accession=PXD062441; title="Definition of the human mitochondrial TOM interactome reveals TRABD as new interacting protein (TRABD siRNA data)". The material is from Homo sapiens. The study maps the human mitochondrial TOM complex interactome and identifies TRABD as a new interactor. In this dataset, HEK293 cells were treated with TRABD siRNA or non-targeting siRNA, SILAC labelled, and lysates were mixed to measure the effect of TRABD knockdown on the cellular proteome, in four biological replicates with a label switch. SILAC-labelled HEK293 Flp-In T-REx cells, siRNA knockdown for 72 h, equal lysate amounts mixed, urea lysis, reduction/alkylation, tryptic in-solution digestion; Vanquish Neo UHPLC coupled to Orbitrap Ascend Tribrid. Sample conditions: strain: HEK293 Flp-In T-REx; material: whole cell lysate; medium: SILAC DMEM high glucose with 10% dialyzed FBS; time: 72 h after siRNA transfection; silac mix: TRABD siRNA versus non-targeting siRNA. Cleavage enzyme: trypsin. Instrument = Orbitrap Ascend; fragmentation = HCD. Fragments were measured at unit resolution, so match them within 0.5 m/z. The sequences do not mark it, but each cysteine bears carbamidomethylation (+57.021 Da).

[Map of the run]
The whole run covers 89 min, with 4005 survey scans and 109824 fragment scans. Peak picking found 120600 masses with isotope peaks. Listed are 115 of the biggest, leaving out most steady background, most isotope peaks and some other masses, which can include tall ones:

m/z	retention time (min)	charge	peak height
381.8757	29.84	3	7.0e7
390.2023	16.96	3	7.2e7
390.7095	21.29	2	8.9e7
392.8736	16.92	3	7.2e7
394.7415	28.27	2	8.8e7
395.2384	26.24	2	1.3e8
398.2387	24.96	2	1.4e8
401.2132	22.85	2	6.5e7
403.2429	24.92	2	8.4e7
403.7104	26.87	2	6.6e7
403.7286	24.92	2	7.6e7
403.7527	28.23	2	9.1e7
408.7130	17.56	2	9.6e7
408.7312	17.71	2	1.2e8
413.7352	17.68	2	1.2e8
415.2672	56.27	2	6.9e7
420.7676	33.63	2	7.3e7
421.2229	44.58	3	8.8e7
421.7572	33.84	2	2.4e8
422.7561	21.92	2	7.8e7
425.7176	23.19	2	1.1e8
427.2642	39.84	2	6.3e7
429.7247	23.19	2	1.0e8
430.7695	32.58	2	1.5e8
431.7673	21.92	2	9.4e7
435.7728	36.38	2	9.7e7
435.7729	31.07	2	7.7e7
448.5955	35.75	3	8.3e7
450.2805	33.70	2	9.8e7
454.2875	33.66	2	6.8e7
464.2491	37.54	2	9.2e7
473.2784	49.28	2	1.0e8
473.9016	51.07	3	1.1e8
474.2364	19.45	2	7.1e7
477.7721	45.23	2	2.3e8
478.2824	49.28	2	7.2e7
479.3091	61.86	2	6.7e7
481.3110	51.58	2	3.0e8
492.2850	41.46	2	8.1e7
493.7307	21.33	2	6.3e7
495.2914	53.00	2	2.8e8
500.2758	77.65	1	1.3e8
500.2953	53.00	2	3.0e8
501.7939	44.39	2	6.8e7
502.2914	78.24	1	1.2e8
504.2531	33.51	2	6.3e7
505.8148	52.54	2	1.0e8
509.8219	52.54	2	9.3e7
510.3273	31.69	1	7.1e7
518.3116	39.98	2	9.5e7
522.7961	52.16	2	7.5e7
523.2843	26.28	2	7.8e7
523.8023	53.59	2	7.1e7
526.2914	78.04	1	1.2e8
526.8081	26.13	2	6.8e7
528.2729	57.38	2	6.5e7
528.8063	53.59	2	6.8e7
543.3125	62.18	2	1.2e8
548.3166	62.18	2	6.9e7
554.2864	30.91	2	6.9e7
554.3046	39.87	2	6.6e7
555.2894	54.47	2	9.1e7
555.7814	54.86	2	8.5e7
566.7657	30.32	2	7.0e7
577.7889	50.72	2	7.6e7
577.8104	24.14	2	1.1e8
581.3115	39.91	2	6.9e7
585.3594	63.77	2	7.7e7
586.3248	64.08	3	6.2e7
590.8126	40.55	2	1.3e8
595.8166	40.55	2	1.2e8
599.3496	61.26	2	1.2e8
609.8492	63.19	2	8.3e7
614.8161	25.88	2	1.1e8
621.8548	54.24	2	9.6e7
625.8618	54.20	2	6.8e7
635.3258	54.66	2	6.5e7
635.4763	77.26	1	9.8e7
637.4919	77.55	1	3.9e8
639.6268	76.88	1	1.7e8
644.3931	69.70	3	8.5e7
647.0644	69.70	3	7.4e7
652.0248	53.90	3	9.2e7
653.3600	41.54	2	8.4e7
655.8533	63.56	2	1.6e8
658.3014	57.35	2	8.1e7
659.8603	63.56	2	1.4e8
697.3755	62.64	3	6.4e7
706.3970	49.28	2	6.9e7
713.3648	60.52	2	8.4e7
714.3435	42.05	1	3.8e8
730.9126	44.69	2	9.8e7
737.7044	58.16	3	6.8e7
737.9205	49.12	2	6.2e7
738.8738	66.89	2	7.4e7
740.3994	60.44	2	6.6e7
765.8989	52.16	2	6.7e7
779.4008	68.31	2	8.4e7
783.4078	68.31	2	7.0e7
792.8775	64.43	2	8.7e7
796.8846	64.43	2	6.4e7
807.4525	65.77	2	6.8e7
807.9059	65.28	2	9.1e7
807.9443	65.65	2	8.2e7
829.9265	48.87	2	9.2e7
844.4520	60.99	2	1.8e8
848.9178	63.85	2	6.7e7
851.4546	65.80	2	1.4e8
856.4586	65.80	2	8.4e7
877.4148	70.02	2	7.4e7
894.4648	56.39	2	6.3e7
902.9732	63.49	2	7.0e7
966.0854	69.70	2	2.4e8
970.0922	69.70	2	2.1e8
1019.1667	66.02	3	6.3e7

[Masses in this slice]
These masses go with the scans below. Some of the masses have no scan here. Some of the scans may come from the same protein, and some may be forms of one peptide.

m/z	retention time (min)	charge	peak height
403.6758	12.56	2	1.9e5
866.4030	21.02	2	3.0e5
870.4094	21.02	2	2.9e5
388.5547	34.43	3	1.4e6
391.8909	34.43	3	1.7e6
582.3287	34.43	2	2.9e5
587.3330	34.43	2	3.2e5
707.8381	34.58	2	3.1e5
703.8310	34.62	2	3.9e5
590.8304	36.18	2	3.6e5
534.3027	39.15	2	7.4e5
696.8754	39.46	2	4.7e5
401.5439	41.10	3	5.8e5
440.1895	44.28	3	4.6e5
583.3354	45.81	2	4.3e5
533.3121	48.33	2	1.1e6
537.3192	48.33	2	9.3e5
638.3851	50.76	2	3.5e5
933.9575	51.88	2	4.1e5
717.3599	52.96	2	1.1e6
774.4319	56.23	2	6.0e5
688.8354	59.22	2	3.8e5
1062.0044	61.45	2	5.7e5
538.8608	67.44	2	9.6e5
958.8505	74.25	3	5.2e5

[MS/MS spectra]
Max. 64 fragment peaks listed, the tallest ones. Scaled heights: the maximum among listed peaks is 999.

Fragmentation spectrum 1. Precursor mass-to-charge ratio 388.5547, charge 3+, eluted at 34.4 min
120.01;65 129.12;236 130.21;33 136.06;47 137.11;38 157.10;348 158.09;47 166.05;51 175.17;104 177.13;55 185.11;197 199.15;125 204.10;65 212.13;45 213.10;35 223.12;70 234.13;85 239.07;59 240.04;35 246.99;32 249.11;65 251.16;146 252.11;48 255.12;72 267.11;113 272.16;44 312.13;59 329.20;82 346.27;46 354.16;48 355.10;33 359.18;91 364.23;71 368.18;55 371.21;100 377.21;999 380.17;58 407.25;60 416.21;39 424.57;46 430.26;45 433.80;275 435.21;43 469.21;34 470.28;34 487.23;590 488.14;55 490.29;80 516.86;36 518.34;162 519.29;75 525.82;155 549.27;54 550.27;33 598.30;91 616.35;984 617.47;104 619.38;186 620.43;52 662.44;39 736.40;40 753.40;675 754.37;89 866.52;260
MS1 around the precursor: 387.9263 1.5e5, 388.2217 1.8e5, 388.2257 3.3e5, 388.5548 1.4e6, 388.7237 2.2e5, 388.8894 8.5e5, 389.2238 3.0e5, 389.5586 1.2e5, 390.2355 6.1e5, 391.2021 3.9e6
Suggested sequence: LALLHEGTGPR
Estimated confidence: confident, 99%
Next best: n/a
Source protein: Structural maintenance of chromosomes protein 3 (SMC3, Q9UQE7)
Matched peaks: 175.17 (y1+); 272.16 (y2+); 329.20 (y3+); 430.26 (y4+); 487.23 (y5+); 616.35 (y6+); 753.40 (y7+); 377.21 (y7++); 866.52 (y8+); 433.80 (y8++); 490.29 (y9++); 525.82 (y10++); 185.11 (b2+); 470.28 (y5-NH3+); 598.30 (y6-H2O+); 736.40 (y7-NH3+); 157.10 (y1-H2O+ or a2+); 488.14 (y5+ iso1); 617.47 (y6+ iso1); 754.37 (y7+ iso1)

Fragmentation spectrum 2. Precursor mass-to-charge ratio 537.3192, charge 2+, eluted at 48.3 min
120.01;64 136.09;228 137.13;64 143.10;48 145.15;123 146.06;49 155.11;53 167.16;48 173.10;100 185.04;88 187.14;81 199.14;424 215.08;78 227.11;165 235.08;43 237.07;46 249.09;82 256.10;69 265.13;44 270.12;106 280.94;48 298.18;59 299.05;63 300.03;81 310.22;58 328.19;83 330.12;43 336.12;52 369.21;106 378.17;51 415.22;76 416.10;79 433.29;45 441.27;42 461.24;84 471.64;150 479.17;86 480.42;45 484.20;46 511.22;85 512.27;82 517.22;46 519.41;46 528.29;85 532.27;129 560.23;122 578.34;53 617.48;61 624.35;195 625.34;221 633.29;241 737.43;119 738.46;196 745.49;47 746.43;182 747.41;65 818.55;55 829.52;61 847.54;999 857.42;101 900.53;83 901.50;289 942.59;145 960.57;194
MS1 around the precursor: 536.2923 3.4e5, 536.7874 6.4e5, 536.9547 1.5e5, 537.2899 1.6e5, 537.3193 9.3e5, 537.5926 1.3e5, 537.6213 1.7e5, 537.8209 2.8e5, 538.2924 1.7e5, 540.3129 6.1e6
Suggested sequence: ILTLTYVDK[+8.0142]
Estimated confidence: confident, 99%
Next best: n/a
Source protein: Signal recognition particle receptor subunit alpha (SRPRA, P08240)
Matched peaks: 155.11 (y1+); 270.12 (y2+); 369.21 (y3+); 532.27 (y4+); 633.29 (y5+); 746.43 (y6+); 847.54 (y7+); 960.57 (y8+); 227.11 (b2+); 328.19 (b3+); 441.27 (b4+); 829.52 (y7-H2O+); 310.22 (b3-H2O+); 901.50 (b8-H2O+); 199.14 (a2+); 528.29 (prec-H2O++); 136.09 (immonium Y); 747.41 (y6+ iso1)

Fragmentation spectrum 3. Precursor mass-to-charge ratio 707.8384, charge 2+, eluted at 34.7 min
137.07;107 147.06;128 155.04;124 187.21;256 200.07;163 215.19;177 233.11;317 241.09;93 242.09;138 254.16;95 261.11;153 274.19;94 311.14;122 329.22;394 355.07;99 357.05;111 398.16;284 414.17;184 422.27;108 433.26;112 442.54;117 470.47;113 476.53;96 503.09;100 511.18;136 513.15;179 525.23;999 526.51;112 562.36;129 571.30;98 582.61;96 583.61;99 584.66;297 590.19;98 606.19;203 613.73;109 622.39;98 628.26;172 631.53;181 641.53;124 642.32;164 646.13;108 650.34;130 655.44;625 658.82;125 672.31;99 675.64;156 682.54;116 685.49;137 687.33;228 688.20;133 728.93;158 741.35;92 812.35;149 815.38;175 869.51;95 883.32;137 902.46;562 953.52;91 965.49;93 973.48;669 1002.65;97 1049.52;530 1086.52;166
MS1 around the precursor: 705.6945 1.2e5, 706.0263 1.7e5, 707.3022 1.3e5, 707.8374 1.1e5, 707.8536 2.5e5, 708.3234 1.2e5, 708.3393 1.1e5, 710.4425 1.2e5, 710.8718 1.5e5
Suggested sequence: DVNLASCAADGSVK[+8.0142]
Estimated confidence: confident, 99%
Next best: n/a
Source protein: U4/U6 small nuclear ribonucleoprotein Prp4 (PRPF4, O43172)
Matched peaks: 155.04 (y1+); 254.16 (y2+); 398.16 (y4+); 655.44 (y7+); 815.38 (y8+); 902.46 (y9+); 973.48 (y10+); 1086.52 (y11+); 650.34 (y13++); 215.19 (b2+); 329.22 (b3+); 311.14 (b3-H2O+); 187.21 (a2+); 414.17 (a4+); 513.15 (b5+ or y5+)

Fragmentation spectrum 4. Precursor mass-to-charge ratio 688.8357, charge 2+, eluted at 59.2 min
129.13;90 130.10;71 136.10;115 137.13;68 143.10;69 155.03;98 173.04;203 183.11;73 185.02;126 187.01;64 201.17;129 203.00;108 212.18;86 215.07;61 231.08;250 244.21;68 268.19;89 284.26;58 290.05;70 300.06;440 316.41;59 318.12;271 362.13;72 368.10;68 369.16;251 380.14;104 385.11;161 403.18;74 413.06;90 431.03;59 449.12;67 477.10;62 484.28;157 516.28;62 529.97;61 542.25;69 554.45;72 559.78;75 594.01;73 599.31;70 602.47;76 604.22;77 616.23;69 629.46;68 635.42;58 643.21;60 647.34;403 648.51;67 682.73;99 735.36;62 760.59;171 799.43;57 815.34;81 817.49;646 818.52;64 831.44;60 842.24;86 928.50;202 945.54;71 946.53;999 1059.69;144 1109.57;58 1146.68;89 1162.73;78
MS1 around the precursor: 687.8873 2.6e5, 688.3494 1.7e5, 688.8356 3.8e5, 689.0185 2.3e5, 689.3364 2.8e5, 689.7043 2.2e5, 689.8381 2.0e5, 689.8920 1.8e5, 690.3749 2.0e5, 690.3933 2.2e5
Suggested sequence: DDSIEGIYDTLK[+8.0142]
Estimated confidence: confident, 99%
Next best: n/a
Source protein: Ribonucleoside-diphosphate reductase large subunit (RRM1, P23921)
Matched peaks: 155.03 (y1+); 268.19 (y2+); 369.16 (y3+); 484.28 (y4+); 647.34 (y5+); 760.59 (y6+); 817.49 (y7+); 946.53 (y8+); 1059.69 (y9+); 1146.68 (y10+); 231.08 (b2+); 318.12 (b3+); 1109.57 (b10+); 629.46 (y5-H2O+); 799.43 (y7-H2O+); 928.50 (y8-H2O+); 300.06 (b3-H2O+); 413.06 (b4-H2O+); 542.25 (b5-H2O+); 599.31 (b6-H2O+); 203.00 (a2+); 290.05 (a3+); 403.18 (a4+); 136.10 (immonium Y); 648.51 (y5+ iso1); 818.52 (y7+ iso1)

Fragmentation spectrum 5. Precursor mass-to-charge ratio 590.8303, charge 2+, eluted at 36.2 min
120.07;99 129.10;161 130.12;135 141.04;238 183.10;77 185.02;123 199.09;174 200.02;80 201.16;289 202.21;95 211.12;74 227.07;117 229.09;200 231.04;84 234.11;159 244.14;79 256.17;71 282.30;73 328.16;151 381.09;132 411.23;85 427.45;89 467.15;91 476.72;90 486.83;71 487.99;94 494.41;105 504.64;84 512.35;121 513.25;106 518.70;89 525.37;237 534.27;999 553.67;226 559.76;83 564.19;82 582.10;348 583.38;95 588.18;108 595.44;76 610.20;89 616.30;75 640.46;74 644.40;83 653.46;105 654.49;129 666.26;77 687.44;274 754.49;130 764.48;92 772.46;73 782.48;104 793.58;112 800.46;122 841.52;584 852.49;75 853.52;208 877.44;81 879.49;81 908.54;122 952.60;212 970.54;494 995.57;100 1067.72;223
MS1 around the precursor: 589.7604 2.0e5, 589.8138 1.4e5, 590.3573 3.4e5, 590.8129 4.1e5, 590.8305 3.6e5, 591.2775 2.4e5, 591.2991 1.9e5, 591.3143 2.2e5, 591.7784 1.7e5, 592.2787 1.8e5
Suggested sequence: LPESNQTLLR[+10.0083]
Estimated confidence: confident, 99%
Next best: n/a
Source protein: Tubulin-specific chaperone D (TBCD, Q9BTW9)
Matched peaks: 185.02 (y1+); 411.23 (y3+); 512.35 (y4+); 640.46 (y5+); 754.49 (y6+); 841.52 (y7+); 970.54 (y8+); 1067.72 (y9+); 534.27 (y9++); 211.12 (b2+); 183.10 (a2+); 582.10 (prec-H2O++)

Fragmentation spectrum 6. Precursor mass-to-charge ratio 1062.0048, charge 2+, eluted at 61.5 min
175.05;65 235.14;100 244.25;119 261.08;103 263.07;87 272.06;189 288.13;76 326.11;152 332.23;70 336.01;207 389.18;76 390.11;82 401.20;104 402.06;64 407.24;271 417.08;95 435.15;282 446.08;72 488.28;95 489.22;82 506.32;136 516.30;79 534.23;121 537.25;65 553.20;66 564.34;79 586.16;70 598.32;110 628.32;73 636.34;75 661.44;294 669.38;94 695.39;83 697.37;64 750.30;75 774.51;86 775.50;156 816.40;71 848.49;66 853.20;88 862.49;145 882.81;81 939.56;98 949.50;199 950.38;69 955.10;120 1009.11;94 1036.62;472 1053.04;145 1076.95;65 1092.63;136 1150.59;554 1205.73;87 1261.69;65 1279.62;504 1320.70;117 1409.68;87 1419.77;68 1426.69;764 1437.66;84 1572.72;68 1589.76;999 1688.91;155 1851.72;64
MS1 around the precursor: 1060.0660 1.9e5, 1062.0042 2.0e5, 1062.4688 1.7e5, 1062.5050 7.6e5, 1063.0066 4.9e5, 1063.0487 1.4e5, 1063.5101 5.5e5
Suggested sequence: VGDYVYFENSSSNPYLIR
Estimated confidence: confident, 99%
Next best: n/a
Source protein: Metastasis-associated protein MTA1 (MTA1, Q13330) (or a close relative)
Matched peaks: 175.05 (y1+); 288.13 (y2+); 401.20 (y3+); 564.34 (y4+); 661.44 (y5+); 775.50 (y6+); 862.49 (y7+); 949.50 (y8+); 1036.62 (y9+); 1150.59 (y10+); 1279.62 (y11+); 1426.69 (y12+); 1589.76 (y13+); 1688.91 (y14+); 272.06 (b3+); 435.15 (b4+); 534.23 (b5+); 697.37 (b6+); 1409.68 (y12-NH3+); 1572.72 (y13-NH3+); 417.08 (b4-H2O+); 516.30 (b5-H2O+); 244.25 (a3+); 407.24 (a4+); 506.32 (a5+); 669.38 (a6+); 816.40 (a7+); 1053.04 (prec-H2O++); 950.38 (y8+ iso1)

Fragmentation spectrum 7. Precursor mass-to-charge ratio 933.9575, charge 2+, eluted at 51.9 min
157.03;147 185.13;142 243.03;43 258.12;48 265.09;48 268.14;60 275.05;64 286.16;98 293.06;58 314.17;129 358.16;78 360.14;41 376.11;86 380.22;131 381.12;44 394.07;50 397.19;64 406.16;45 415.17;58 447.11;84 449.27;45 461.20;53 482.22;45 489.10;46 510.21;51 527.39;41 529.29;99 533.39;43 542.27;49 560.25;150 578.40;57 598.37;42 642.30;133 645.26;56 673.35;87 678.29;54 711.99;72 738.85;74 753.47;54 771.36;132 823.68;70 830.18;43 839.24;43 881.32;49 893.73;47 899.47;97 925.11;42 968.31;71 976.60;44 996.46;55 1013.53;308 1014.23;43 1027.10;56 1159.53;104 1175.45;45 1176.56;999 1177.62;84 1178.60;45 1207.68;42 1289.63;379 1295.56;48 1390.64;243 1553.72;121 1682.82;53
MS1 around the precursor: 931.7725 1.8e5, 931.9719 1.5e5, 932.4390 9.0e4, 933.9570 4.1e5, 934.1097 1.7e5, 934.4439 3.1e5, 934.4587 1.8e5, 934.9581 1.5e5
Suggested sequence: ALEYTIYNQELNETR[+10.0083]
Estimated confidence: confident, 99%
Next best: n/a
Source protein: Structural maintenance of chromosomes protein 3 (SMC3, Q9UQE7)
Matched peaks: 415.17 (y3+); 529.29 (y4+); 642.30 (y5+); 771.36 (y6+); 899.47 (y7+); 1013.53 (y8+); 1176.56 (y9+); 1289.63 (y10+); 645.26 (y10++); 1390.64 (y11+); 1553.72 (y12+); 314.17 (b3+); 578.40 (b5+); 268.14 (y2-H2O+); 397.19 (y3-H2O+); 753.47 (y6-H2O+); 996.46 (y8-NH3+); 1159.53 (y9-NH3+); 560.25 (b5-H2O+); 673.35 (b6-H2O+); 1207.68 (b10-H2O+); 157.03 (a2+); 449.27 (a4+); 185.13 (y1+ or b2+); 286.16 (y2+ or a3+); 925.11 (prec-H2O++); 1177.62 (y9+ iso1)

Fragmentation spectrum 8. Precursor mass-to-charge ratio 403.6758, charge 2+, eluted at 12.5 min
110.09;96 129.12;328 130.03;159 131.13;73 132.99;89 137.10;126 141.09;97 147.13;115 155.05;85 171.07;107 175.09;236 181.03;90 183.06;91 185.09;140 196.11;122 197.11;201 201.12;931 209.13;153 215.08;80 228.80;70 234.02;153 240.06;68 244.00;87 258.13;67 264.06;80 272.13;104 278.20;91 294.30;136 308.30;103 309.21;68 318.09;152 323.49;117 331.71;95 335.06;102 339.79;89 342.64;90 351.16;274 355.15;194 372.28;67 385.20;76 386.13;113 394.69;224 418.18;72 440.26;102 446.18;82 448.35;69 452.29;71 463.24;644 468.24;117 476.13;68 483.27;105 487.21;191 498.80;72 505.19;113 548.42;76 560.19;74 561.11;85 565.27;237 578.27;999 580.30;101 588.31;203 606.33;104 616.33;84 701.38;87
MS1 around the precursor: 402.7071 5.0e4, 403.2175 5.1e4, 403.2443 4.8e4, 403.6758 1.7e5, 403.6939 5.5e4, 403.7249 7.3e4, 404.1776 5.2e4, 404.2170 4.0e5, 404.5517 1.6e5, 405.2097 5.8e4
Suggested sequence: EACSSPR
Estimated confidence: probable, 95%
Next best: n/a
Source protein: Isoform C of Endothelin receptor type B (EDNRB, P24530-3)
Matched peaks: 175.09 (y1+); 272.13 (y2+); 446.18 (y4+); 606.33 (y5+); 201.12 (b2+); 448.35 (b4+); 183.06 (b2-H2O+); 394.69 (prec-H2O++)

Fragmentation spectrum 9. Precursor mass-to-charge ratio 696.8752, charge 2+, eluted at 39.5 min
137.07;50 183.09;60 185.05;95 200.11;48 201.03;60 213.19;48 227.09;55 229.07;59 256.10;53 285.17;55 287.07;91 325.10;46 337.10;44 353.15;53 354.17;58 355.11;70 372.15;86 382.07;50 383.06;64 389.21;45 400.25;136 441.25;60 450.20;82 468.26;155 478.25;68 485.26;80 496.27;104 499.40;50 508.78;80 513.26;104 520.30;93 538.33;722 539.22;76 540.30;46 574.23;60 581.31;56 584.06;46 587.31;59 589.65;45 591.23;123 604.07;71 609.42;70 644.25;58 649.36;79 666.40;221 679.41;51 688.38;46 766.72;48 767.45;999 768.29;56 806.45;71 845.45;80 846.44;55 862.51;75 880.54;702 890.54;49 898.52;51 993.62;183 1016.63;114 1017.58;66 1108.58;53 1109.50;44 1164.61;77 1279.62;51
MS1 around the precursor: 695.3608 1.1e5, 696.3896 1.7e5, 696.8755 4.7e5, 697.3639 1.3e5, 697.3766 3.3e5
Suggested sequence: LDGNLLTQPGQAR[+10.0083]
Estimated confidence: confident, 99%
Next best: n/a
Source protein: Tubulin-specific chaperone D (TBCD, Q9BTW9)
Matched peaks: 185.05 (y1+); 256.10 (y2+); 441.25 (y4+); 538.33 (y5+); 666.40 (y6+); 767.45 (y7+); 880.54 (y8+); 993.62 (y9+); 1164.61 (y11+); 1279.62 (y12+); 229.07 (b2+); 400.25 (b4+); 513.26 (b5+); 520.30 (y5-H2O+); 649.36 (y6-NH3+); 862.51 (y8-H2O+); 496.27 (b5-NH3+); 609.42 (b6-NH3+); 372.15 (a4+); 485.26 (a5+); 539.22 (y5+ iso1); 768.29 (y7+ iso1)

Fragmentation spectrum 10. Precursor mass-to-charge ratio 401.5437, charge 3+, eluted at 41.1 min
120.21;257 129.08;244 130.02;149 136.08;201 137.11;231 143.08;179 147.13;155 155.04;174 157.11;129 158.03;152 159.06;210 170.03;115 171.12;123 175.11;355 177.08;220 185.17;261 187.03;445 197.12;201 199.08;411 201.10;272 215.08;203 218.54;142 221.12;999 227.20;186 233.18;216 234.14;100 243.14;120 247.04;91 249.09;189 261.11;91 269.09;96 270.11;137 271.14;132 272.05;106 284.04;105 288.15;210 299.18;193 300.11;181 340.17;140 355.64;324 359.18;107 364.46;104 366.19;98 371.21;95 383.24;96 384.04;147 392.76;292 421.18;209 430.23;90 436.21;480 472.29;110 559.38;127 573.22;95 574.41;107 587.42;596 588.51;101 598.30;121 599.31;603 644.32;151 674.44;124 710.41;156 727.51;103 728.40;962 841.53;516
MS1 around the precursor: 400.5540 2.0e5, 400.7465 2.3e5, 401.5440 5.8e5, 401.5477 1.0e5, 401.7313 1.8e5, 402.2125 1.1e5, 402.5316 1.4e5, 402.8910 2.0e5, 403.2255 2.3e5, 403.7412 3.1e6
Suggested sequence: TFLLEYHNR[+10.0083]
Estimated confidence: confident, 99%
Next best: n/a
Source protein: Sorting nexin-6 (SNX6, Q9UNH7)
Matched peaks: 185.17 (y1+); 299.18 (y2+); 436.21 (y3+); 599.31 (y4+); 728.40 (y5+); 841.53 (y6+); 421.18 (y6++); 249.09 (b2+); 221.12 (a2+); 120.21 (immonium F); 136.08 (immonium Y)

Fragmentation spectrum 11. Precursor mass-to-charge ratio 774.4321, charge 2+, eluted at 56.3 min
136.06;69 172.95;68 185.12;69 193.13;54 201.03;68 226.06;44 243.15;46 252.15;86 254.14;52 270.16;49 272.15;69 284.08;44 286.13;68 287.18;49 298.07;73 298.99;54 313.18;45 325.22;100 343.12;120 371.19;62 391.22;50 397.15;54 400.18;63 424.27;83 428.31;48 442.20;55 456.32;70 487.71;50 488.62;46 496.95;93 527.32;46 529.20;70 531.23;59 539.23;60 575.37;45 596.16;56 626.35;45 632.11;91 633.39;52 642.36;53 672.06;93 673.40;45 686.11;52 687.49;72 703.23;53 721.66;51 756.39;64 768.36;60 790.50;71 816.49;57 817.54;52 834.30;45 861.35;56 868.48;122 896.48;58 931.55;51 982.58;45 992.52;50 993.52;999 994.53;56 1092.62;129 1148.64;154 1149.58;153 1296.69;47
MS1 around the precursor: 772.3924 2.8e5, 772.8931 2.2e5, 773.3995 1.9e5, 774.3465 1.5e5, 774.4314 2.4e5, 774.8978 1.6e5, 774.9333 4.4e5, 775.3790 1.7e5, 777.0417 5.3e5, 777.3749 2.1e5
Suggested sequence: AISALVPQGGPVLCR[+10.0083]
Estimated confidence: confident, 99%
Next best: n/a
Source protein: Metastasis-associated protein MTA1 (MTA1, Q13330)
Matched peaks: 768.36 (y7+); 896.48 (y8+); 993.52 (y9+); 1092.62 (y10+); 272.15 (b3+); 343.12 (b4+); 456.32 (b5+); 539.23 (y4-H2O+); 254.14 (b3-H2O+); 325.22 (b4-H2O+); 428.31 (a5+); 527.32 (a6+); 994.53 (y9+ iso1)

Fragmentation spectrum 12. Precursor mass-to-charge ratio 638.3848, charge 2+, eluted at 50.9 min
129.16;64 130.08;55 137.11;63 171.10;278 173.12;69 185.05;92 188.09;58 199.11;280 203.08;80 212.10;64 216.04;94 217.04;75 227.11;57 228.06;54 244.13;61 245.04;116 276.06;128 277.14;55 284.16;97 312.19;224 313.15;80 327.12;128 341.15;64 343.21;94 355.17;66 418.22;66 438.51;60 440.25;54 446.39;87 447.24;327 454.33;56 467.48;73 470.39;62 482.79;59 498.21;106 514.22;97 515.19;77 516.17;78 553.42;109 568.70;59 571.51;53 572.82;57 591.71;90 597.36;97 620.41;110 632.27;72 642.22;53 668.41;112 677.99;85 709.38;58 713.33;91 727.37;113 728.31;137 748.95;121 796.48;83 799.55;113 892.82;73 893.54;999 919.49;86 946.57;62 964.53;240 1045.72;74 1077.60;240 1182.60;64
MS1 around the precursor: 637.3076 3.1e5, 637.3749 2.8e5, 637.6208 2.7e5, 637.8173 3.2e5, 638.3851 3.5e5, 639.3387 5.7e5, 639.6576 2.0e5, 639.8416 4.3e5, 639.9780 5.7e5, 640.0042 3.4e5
Suggested sequence: VVLAPQDVVVAR[+10.0083]
Estimated confidence: confident, 99%
Next best: n/a
Source protein: Inactive tyrosine-protein kinase 7 (PTK7, Q13308)
Matched peaks: 185.05 (y1+); 355.17 (y3+); 454.33 (y4+); 553.42 (y5+); 668.41 (y6+); 796.48 (y7+); 893.54 (y8+); 447.24 (y8++); 964.53 (y9+); 482.79 (y9++); 1077.60 (y10+); 199.11 (b2+); 312.19 (b3+); 946.57 (y9-H2O+); 171.10 (a2+); 284.16 (a3+)

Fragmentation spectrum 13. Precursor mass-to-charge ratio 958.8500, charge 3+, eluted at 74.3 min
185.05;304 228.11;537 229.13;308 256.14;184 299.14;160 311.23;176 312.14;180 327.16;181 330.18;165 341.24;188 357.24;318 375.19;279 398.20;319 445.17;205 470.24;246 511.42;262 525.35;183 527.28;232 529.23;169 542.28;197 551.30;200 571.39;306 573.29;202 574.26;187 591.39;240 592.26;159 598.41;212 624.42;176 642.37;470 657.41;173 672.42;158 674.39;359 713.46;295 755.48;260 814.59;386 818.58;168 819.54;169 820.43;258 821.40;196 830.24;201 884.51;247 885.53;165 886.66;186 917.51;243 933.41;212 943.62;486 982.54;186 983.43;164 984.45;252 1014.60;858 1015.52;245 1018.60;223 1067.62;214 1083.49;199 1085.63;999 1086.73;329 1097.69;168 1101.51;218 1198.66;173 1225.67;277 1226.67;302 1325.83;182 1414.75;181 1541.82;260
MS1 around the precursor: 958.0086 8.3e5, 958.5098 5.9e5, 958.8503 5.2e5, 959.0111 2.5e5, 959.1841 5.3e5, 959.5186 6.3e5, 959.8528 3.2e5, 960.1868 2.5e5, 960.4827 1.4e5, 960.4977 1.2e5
Suggested sequence: VIQGLYSGVTTVELDTLAAETAATLTTK[+8.0142]
Estimated confidence: confident, 99%
Next best: n/a
Source protein: Ribonucleoside-diphosphate reductase large subunit (RRM1, P23921)
Matched peaks: 256.14 (y2+); 357.24 (y3+); 470.24 (y4+); 571.39 (y5+); 642.37 (y6+); 713.46 (y7+); 814.59 (y8+); 943.62 (y9+); 1014.60 (y10+); 1085.63 (y11+); 1198.66 (y12+); 1414.75 (y14+); 341.24 (b3+); 398.20 (b4+); 511.42 (b5+); 674.39 (b6+); 818.58 (b8+); 917.51 (b9+); 1018.60 (b10+); 624.42 (y6-H2O+); 1067.62 (y11-H2O+); 755.48 (y15-H2O++); 657.41 (b6-NH3+); 886.66 (b17-H2O++); 185.05 (a2+); 1101.51 (y22++ or b11-H2O+); 1015.52 (y10+ iso1); 1086.73 (y11+ iso1)

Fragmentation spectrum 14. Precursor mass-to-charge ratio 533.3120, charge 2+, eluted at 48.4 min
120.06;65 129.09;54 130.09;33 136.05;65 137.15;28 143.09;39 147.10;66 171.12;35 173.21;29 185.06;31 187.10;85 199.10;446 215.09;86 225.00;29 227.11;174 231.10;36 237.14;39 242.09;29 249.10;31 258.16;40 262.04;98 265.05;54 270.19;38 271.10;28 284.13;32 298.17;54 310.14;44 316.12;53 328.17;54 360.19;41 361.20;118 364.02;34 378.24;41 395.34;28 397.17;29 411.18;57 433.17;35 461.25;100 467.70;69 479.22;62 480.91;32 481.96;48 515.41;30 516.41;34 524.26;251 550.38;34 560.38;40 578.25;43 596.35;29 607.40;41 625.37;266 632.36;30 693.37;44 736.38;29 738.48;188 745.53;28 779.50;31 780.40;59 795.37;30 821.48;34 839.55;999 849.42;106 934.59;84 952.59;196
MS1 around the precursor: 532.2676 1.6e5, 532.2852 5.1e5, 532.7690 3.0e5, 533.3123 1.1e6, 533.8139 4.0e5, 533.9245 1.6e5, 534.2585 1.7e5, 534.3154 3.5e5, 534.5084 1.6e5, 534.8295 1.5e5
Compared with scan 2, the neutral mass is about 8.01 Da lighter. Shared peaks include scan 2's b2+ and b3+. Shifted by that mass: scan 2's y1+ to 147.10, y2+ to 262.04, y3+ to 361.20, y5+ to 625.37, y6+ to 738.48.
Suggested sequence: ILTLTYVDK
Estimated confidence: confident, 99%
Next best: n/a
Source protein: Signal recognition particle receptor subunit alpha (SRPRA, P08240)
Matched peaks: 147.10 (y1+); 262.04 (y2+); 361.20 (y3+); 625.37 (y5+); 738.48 (y6+); 839.55 (y7+); 952.59 (y8+); 227.11 (b2+); 328.17 (b3+); 129.09 (y1-H2O+); 607.40 (y5-H2O+); 821.48 (y7-H2O+); 934.59 (y8-H2O+); 310.14 (b3-H2O+); 199.10 (a2+); 136.05 (immonium Y)

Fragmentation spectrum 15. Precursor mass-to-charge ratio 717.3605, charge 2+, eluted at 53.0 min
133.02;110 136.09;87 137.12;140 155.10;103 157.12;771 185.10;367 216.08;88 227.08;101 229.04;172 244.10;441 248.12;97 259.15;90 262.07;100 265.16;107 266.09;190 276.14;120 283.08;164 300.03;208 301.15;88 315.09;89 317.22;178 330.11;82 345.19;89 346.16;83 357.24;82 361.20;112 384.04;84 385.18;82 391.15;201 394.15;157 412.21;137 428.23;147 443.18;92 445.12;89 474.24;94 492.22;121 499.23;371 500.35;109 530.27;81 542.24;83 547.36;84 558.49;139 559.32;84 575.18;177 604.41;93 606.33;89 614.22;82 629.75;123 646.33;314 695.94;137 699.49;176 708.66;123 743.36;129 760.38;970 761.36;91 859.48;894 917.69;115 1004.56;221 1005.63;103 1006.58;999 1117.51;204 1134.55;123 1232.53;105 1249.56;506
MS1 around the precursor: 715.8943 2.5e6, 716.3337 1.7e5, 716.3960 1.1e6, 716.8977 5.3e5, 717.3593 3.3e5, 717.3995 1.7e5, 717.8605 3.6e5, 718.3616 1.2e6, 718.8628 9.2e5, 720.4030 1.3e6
Suggested sequence: ALDQFVNFSEQK[+8.0142]
Estimated confidence: confident, 99%
Next best: n/a
Source protein: Structural maintenance of chromosomes protein 3 (SMC3, Q9UQE7)
Matched peaks: 155.10 (y1+); 283.08 (y2+); 412.21 (y3+); 499.23 (y4+); 646.33 (y5+); 760.38 (y6+); 859.48 (y7+); 1006.58 (y8+); 1134.55 (y9+); 1249.56 (y10+); 185.10 (b2+); 300.03 (b3+); 428.23 (b4+); 575.18 (b5+); 137.12 (y1-H2O+); 265.16 (y2-H2O+); 394.15 (y3-H2O+); 743.36 (y6-NH3+); 1117.51 (y9-NH3+); 1232.53 (y10-NH3+); 157.12 (a2+); 547.36 (a5+); 500.35 (y4+ iso1); 761.36 (y6+ iso1)

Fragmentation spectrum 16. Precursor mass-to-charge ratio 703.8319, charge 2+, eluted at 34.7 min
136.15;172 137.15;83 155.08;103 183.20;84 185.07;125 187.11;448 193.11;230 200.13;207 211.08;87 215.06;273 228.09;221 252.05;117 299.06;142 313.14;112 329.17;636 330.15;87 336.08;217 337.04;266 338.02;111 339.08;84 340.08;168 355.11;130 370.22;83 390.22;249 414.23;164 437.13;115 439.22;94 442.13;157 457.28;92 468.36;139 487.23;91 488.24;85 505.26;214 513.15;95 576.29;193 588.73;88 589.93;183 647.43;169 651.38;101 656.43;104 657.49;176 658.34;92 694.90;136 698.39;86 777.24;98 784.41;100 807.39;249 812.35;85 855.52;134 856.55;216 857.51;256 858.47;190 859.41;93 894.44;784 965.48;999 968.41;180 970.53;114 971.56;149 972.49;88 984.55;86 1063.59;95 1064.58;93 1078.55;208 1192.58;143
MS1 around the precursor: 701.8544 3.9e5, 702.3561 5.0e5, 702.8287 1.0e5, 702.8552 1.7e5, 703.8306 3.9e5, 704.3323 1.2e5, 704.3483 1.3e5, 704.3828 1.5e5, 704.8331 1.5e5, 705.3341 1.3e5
Against scan 3, this peptide measures about 8.01 Da lighter. Shared peaks include that scan's b2+ and b3+. Moved by the same mass: that scan's y4+ to 390.22, y7+ to 647.43, y8+ to 807.39, y9+ to 894.44, y10+ to 965.48.
Suggested sequence: DVNLASCAADGSVK
Estimated confidence: confident, 99%
Next best: n/a
Source protein: U4/U6 small nuclear ribonucleoprotein Prp4 (PRPF4, O43172)
Matched peaks: 390.22 (y4+); 505.26 (y5+); 576.29 (y6+); 647.43 (y7+); 807.39 (y8+); 894.44 (y9+); 965.48 (y10+); 1078.55 (y11+); 1192.58 (y12+); 215.06 (b2+); 329.17 (b3+); 442.13 (b4+); 513.15 (b5+); 487.23 (y5-H2O+); 187.11 (a2+); 414.23 (a4+); 694.90 (prec-H2O++)

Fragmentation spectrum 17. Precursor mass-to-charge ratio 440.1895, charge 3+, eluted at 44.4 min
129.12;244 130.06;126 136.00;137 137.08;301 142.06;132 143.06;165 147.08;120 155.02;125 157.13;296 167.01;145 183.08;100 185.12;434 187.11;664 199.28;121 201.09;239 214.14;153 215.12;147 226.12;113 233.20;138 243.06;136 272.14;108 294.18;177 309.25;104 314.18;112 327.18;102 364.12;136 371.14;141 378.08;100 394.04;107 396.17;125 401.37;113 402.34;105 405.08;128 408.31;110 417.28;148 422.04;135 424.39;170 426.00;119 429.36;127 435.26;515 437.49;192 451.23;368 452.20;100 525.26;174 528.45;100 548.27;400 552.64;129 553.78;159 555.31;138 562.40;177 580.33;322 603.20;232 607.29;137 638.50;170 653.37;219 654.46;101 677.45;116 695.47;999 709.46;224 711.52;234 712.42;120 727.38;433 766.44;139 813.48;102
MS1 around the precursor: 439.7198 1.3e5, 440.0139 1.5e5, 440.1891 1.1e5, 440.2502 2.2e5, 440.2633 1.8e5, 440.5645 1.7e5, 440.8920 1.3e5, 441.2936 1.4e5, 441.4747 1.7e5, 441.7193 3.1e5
Suggested sequence: DVDDFFEHER[+10.0083]
Estimated confidence: confident, 99%
Next best: n/a
Source protein: Sorting nexin-6 (SNX6, Q9UNH7)
Matched peaks: 185.12 (y1+); 314.18 (y2+); 451.23 (y3+); 580.33 (y4+); 727.38 (y5+); 364.12 (y5++); 187.11 (a2+); 452.20 (y3+ iso1)

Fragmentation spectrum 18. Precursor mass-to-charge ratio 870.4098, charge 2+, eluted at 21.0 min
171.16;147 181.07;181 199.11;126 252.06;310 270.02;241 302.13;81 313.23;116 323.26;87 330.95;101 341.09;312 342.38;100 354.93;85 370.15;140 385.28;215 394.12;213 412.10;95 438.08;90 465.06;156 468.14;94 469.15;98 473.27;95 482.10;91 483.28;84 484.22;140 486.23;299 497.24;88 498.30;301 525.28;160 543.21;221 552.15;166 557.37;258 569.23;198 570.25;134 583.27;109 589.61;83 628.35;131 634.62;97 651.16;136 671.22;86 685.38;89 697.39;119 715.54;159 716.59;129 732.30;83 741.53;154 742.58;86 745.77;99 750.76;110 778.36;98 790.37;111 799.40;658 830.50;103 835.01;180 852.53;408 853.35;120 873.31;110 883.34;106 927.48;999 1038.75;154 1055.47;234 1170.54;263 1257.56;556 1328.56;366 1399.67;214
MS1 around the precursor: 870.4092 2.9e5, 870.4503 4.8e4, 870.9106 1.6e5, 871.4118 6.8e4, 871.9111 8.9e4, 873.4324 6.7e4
Suggested sequence: AAPTAASDQPDSAATTEK[+8.0142]
Estimated confidence: confident, 99%
Next best: n/a
Source protein: Partner of Y14 and mago (PYM1, Q9BRP8)
Matched peaks: 385.28 (y3+); 486.23 (y4+); 557.37 (y5+); 628.35 (y6+); 830.50 (y8+); 927.48 (y9+); 1055.47 (y10+); 1170.54 (y11+); 1257.56 (y12+); 1328.56 (y13+); 1399.67 (y14+); 799.40 (y16++); 835.01 (y17++); 341.09 (b4+); 412.10 (b5+); 483.28 (b6+); 570.25 (b7+); 685.38 (b8+); 697.39 (y7-H2O+); 323.26 (b4-H2O+); 394.12 (b5-H2O+); 313.23 (a4+)

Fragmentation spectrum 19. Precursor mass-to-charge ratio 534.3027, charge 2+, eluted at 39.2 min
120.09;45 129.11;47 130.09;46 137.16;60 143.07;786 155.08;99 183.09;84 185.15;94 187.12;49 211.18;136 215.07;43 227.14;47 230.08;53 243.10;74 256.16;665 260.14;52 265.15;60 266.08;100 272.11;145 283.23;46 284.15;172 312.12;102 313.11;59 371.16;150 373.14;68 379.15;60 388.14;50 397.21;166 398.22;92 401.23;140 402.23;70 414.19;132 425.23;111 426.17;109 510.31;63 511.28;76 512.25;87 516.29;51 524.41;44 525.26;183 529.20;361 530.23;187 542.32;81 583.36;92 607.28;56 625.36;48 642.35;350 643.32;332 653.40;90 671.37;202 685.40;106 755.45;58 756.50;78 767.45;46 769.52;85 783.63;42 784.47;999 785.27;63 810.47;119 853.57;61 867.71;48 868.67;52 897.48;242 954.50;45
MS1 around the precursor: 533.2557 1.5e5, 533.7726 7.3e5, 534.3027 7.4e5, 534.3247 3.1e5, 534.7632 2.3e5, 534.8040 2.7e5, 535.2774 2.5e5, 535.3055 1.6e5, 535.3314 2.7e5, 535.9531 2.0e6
Suggested sequence: QAVCVLIEK[+8.0142]
Estimated confidence: confident, 99%
Next best: n/a
Source protein: Tubulin-specific chaperone D (TBCD, Q9BTW9)
Matched peaks: 155.08 (y1+); 284.15 (y2+); 397.21 (y3+); 510.31 (y4+); 256.16 (y4++); 769.52 (y6+); 671.37 (b6+); 784.47 (b7+); 137.16 (y1-H2O+); 266.08 (y2-H2O+); 379.15 (y3-H2O+); 183.09 (b2-NH3+); 653.40 (b6-H2O+); 767.45 (b7-NH3+); 756.50 (a7+); 525.26 (prec-H2O++); 785.27 (b7+ iso1)

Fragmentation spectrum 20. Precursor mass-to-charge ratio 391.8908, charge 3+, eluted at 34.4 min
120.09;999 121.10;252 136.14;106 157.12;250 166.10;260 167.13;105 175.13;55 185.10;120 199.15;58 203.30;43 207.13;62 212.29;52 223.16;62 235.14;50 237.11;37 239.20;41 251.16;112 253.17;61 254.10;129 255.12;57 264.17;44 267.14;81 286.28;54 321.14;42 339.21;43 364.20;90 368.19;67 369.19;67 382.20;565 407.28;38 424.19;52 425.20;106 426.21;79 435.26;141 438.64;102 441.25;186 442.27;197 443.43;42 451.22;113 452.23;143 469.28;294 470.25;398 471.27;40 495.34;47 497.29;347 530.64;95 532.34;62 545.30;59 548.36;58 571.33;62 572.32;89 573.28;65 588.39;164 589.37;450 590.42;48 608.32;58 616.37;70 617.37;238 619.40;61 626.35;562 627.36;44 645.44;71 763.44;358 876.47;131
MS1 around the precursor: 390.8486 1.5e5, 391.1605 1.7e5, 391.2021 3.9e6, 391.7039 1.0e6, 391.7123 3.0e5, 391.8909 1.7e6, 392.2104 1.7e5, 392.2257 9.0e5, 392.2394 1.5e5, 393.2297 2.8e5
Against scan 1, the neutral mass is about 10.01 Da heavier. Shifted by that mass, divided by the ion's charge: that scan's y5+ to 497.29, y6+ to 626.35, y7+ to 763.44, y7++ to 382.20, y8+ to 876.47.
Suggested sequence: LALLHEGTGPR[+10.0083]
Estimated confidence: confident, 99%
Next best: n/a
Source protein: Structural maintenance of chromosomes protein 3 (SMC3, Q9UQE7)
Matched peaks: 497.29 (y5+); 626.35 (y6+); 763.44 (y7+); 382.20 (y7++); 876.47 (y8+); 438.64 (y8++); 530.64 (y10++); 548.36 (b5+); 264.17 (y2-H2O+); 608.32 (y6-H2O+); 157.12 (a2+); 185.10 (y1+ or b2+); 627.36 (y6+ iso1)

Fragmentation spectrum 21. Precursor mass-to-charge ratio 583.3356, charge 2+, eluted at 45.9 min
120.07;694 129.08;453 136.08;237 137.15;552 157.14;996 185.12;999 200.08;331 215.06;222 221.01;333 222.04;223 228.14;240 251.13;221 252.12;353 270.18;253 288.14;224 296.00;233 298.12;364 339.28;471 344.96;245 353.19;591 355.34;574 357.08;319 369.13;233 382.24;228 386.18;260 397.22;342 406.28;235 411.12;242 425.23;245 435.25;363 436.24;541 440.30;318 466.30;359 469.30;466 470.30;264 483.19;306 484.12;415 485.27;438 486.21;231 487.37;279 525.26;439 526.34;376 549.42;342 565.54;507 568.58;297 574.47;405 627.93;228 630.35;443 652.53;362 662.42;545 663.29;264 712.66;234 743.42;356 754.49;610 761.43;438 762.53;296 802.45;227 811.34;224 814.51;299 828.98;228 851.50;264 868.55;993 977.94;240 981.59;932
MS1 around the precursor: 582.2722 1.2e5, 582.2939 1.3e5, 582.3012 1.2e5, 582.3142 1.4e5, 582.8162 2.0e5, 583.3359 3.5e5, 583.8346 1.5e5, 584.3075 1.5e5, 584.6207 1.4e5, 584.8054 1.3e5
Suggested sequence: AILNGIDSINK[+8.0142]
Estimated confidence: confident, 99%
Next best: n/a
Source protein: Structural maintenance of chromosomes protein 3 (SMC3, Q9UQE7)
Matched peaks: 382.24 (y3+); 754.49 (y7+); 868.55 (y8+); 981.59 (y9+); 185.12 (b2+); 298.12 (b3+); 137.15 (y1-H2O+); 251.13 (y2-H2O+); 851.50 (y8-NH3+); 157.14 (a2+); 270.18 (a3+); 469.30 (y4+ or b5+); 574.47 (prec-H2O++)

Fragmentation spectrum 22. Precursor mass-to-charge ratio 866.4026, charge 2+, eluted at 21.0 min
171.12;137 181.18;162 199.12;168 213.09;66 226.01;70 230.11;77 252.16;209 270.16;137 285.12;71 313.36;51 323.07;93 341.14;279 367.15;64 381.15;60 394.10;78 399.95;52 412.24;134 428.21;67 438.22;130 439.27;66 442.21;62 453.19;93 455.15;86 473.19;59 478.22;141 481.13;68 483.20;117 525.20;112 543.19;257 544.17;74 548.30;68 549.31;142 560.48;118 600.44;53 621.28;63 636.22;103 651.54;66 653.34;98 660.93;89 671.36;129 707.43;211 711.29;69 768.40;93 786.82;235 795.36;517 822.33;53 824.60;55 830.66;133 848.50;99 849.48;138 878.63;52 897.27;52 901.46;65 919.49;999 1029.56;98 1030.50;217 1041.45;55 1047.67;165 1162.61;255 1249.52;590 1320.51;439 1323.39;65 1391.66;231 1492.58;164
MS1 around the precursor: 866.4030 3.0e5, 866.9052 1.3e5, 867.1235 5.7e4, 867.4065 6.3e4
Relative to scan 18, this peptide measures about 8.01 Da lighter. The peaks in common include that scan's b4+, b5+ and b6+. Shifted by that mass: scan 18's y4+ to 478.22, y5+ to 549.31, y8+ to 822.33, y9+ to 919.49, y10+ to 1047.67.
Suggested sequence: AAPTAASDQPDSAATTEK
Estimated confidence: confident, 99%
Next best: n/a
Source protein: Partner of Y14 and mago (PYM1, Q9BRP8)
Matched peaks: 478.22 (y4+); 549.31 (y5+); 707.43 (y7+); 822.33 (y8+); 919.49 (y9+); 1047.67 (y10+); 1162.61 (y11+); 1249.52 (y12+); 1320.51 (y13+); 660.93 (y13++); 1391.66 (y14+); 1492.58 (y15+); 341.14 (b4+); 412.24 (b5+); 483.20 (b6+); 901.46 (y9-H2O+); 1029.56 (y10-H2O+); 1030.50 (y10-NH3+); 323.07 (b4-H2O+); 394.10 (b5-H2O+); 313.36 (a4+); 455.15 (a6+); 795.36 (y16++ or b9-H2O+)

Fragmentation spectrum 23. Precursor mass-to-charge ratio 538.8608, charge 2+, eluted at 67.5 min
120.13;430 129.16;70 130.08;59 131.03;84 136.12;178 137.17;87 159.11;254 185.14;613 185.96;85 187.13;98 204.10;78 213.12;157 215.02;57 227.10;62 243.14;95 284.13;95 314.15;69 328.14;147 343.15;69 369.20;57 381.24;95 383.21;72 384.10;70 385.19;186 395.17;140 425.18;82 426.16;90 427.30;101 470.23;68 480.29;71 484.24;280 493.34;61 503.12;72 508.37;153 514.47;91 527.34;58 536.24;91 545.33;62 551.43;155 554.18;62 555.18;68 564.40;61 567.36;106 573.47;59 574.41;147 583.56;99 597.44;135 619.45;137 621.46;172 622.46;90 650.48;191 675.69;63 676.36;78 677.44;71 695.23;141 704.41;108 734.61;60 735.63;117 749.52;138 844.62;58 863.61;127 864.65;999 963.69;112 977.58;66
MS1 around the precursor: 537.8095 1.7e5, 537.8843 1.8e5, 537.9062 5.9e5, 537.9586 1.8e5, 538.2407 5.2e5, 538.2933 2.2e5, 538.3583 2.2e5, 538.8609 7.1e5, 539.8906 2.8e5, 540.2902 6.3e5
Suggested sequence: LVDVVAVILK[+8.0142]
Estimated confidence: confident, 99%
Next best: n/a
Source protein: Tubulin-specific chaperone D (TBCD, Q9BTW9)
Matched peaks: 381.24 (y3+); 480.29 (y4+); 551.43 (y5+); 650.48 (y6+); 749.52 (y7+); 864.65 (y8+); 963.69 (y9+); 213.12 (b2+); 328.14 (b3+); 427.30 (b4+); 597.44 (b6+); 508.37 (b5-H2O+); 185.14 (a2+)

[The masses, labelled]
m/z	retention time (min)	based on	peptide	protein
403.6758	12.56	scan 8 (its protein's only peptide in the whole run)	EACSSPR	EDNRB (rests on one peptide)
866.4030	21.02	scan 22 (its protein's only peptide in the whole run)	AAPTAASDQPDSAATTEK	PYM1 (rests on one peptide)
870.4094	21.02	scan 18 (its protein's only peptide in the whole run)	AAPTAASDQPDSAATTEK[+8.0142]	PYM1 (rests on one peptide)
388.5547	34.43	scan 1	LALLHEGTGPR	SMC3
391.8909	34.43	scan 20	LALLHEGTGPR[+10.0083]	SMC3
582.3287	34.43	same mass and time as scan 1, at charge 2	LALLHEGTGPR	SMC3
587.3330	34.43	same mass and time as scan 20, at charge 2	LALLHEGTGPR[+10.0083]	SMC3
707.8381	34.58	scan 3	DVNLASCAADGSVK[+8.0142]	PRPF4
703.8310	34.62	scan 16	DVNLASCAADGSVK	PRPF4
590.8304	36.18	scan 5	LPESNQTLLR[+10.0083]	TBCD
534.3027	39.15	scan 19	QAVCVLIEK[+8.0142]	TBCD
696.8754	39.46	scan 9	LDGNLLTQPGQAR[+10.0083]	TBCD
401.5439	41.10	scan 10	TFLLEYHNR[+10.0083]	SNX6
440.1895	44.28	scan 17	DVDDFFEHER[+10.0083]	SNX6
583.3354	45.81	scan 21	AILNGIDSINK[+8.0142]	SMC3
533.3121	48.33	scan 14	ILTLTYVDK	SRPRA
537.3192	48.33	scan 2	ILTLTYVDK[+8.0142]	SRPRA
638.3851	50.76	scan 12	VVLAPQDVVVAR[+10.0083]	PTK7
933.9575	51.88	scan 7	ALEYTIYNQELNETR[+10.0083]	SMC3
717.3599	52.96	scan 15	ALDQFVNFSEQK[+8.0142]	SMC3
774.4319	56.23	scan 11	AISALVPQGGPVLCR[+10.0083]	MTA1
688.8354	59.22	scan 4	DDSIEGIYDTLK[+8.0142]	RRM1
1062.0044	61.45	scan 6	VGDYVYFENSSSNPYLIR	MTA1 (or a close relative)
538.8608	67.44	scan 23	LVDVVAVILK[+8.0142]	TBCD
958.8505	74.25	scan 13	VIQGLYSGVTTVELDTLAAETAATLTTK[+8.0142]	RRM1

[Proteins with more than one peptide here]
- Scans 1, 7, 15, 20 and 21: 4 peptides of Structural maintenance of chromosomes protein 3 (SMC3, Q9UQE7). These scans cover residues 62-72, 222-236, 504-514 and 986-997 of its 1217 residues.
- Scans 4 and 13: 2 peptides of Ribonucleoside-diphosphate reductase large subunit (RRM1, P23921). These scans cover residues 43-70 and 225-236 of its 792 residues.
- Scans 5, 9, 19 and 23: 4 peptides of Tubulin-specific chaperone D (TBCD, Q9BTW9). These scans cover residues 170-182, 285-294, 437-446 and 678-686 of its 1192 residues.
- Scans 6 and 11: 2 peptides of Metastasis-associated protein MTA1 (MTA1, Q13330). These scans cover residues 8-25 and 268-282 of its 715 residues. 1 of the peptides could also come from a close relative.
- Scans 10 and 17: 2 peptides of Sorting nexin-6 (SNX6, Q9UNH7). These scans cover residues 205-223 of its 406 residues.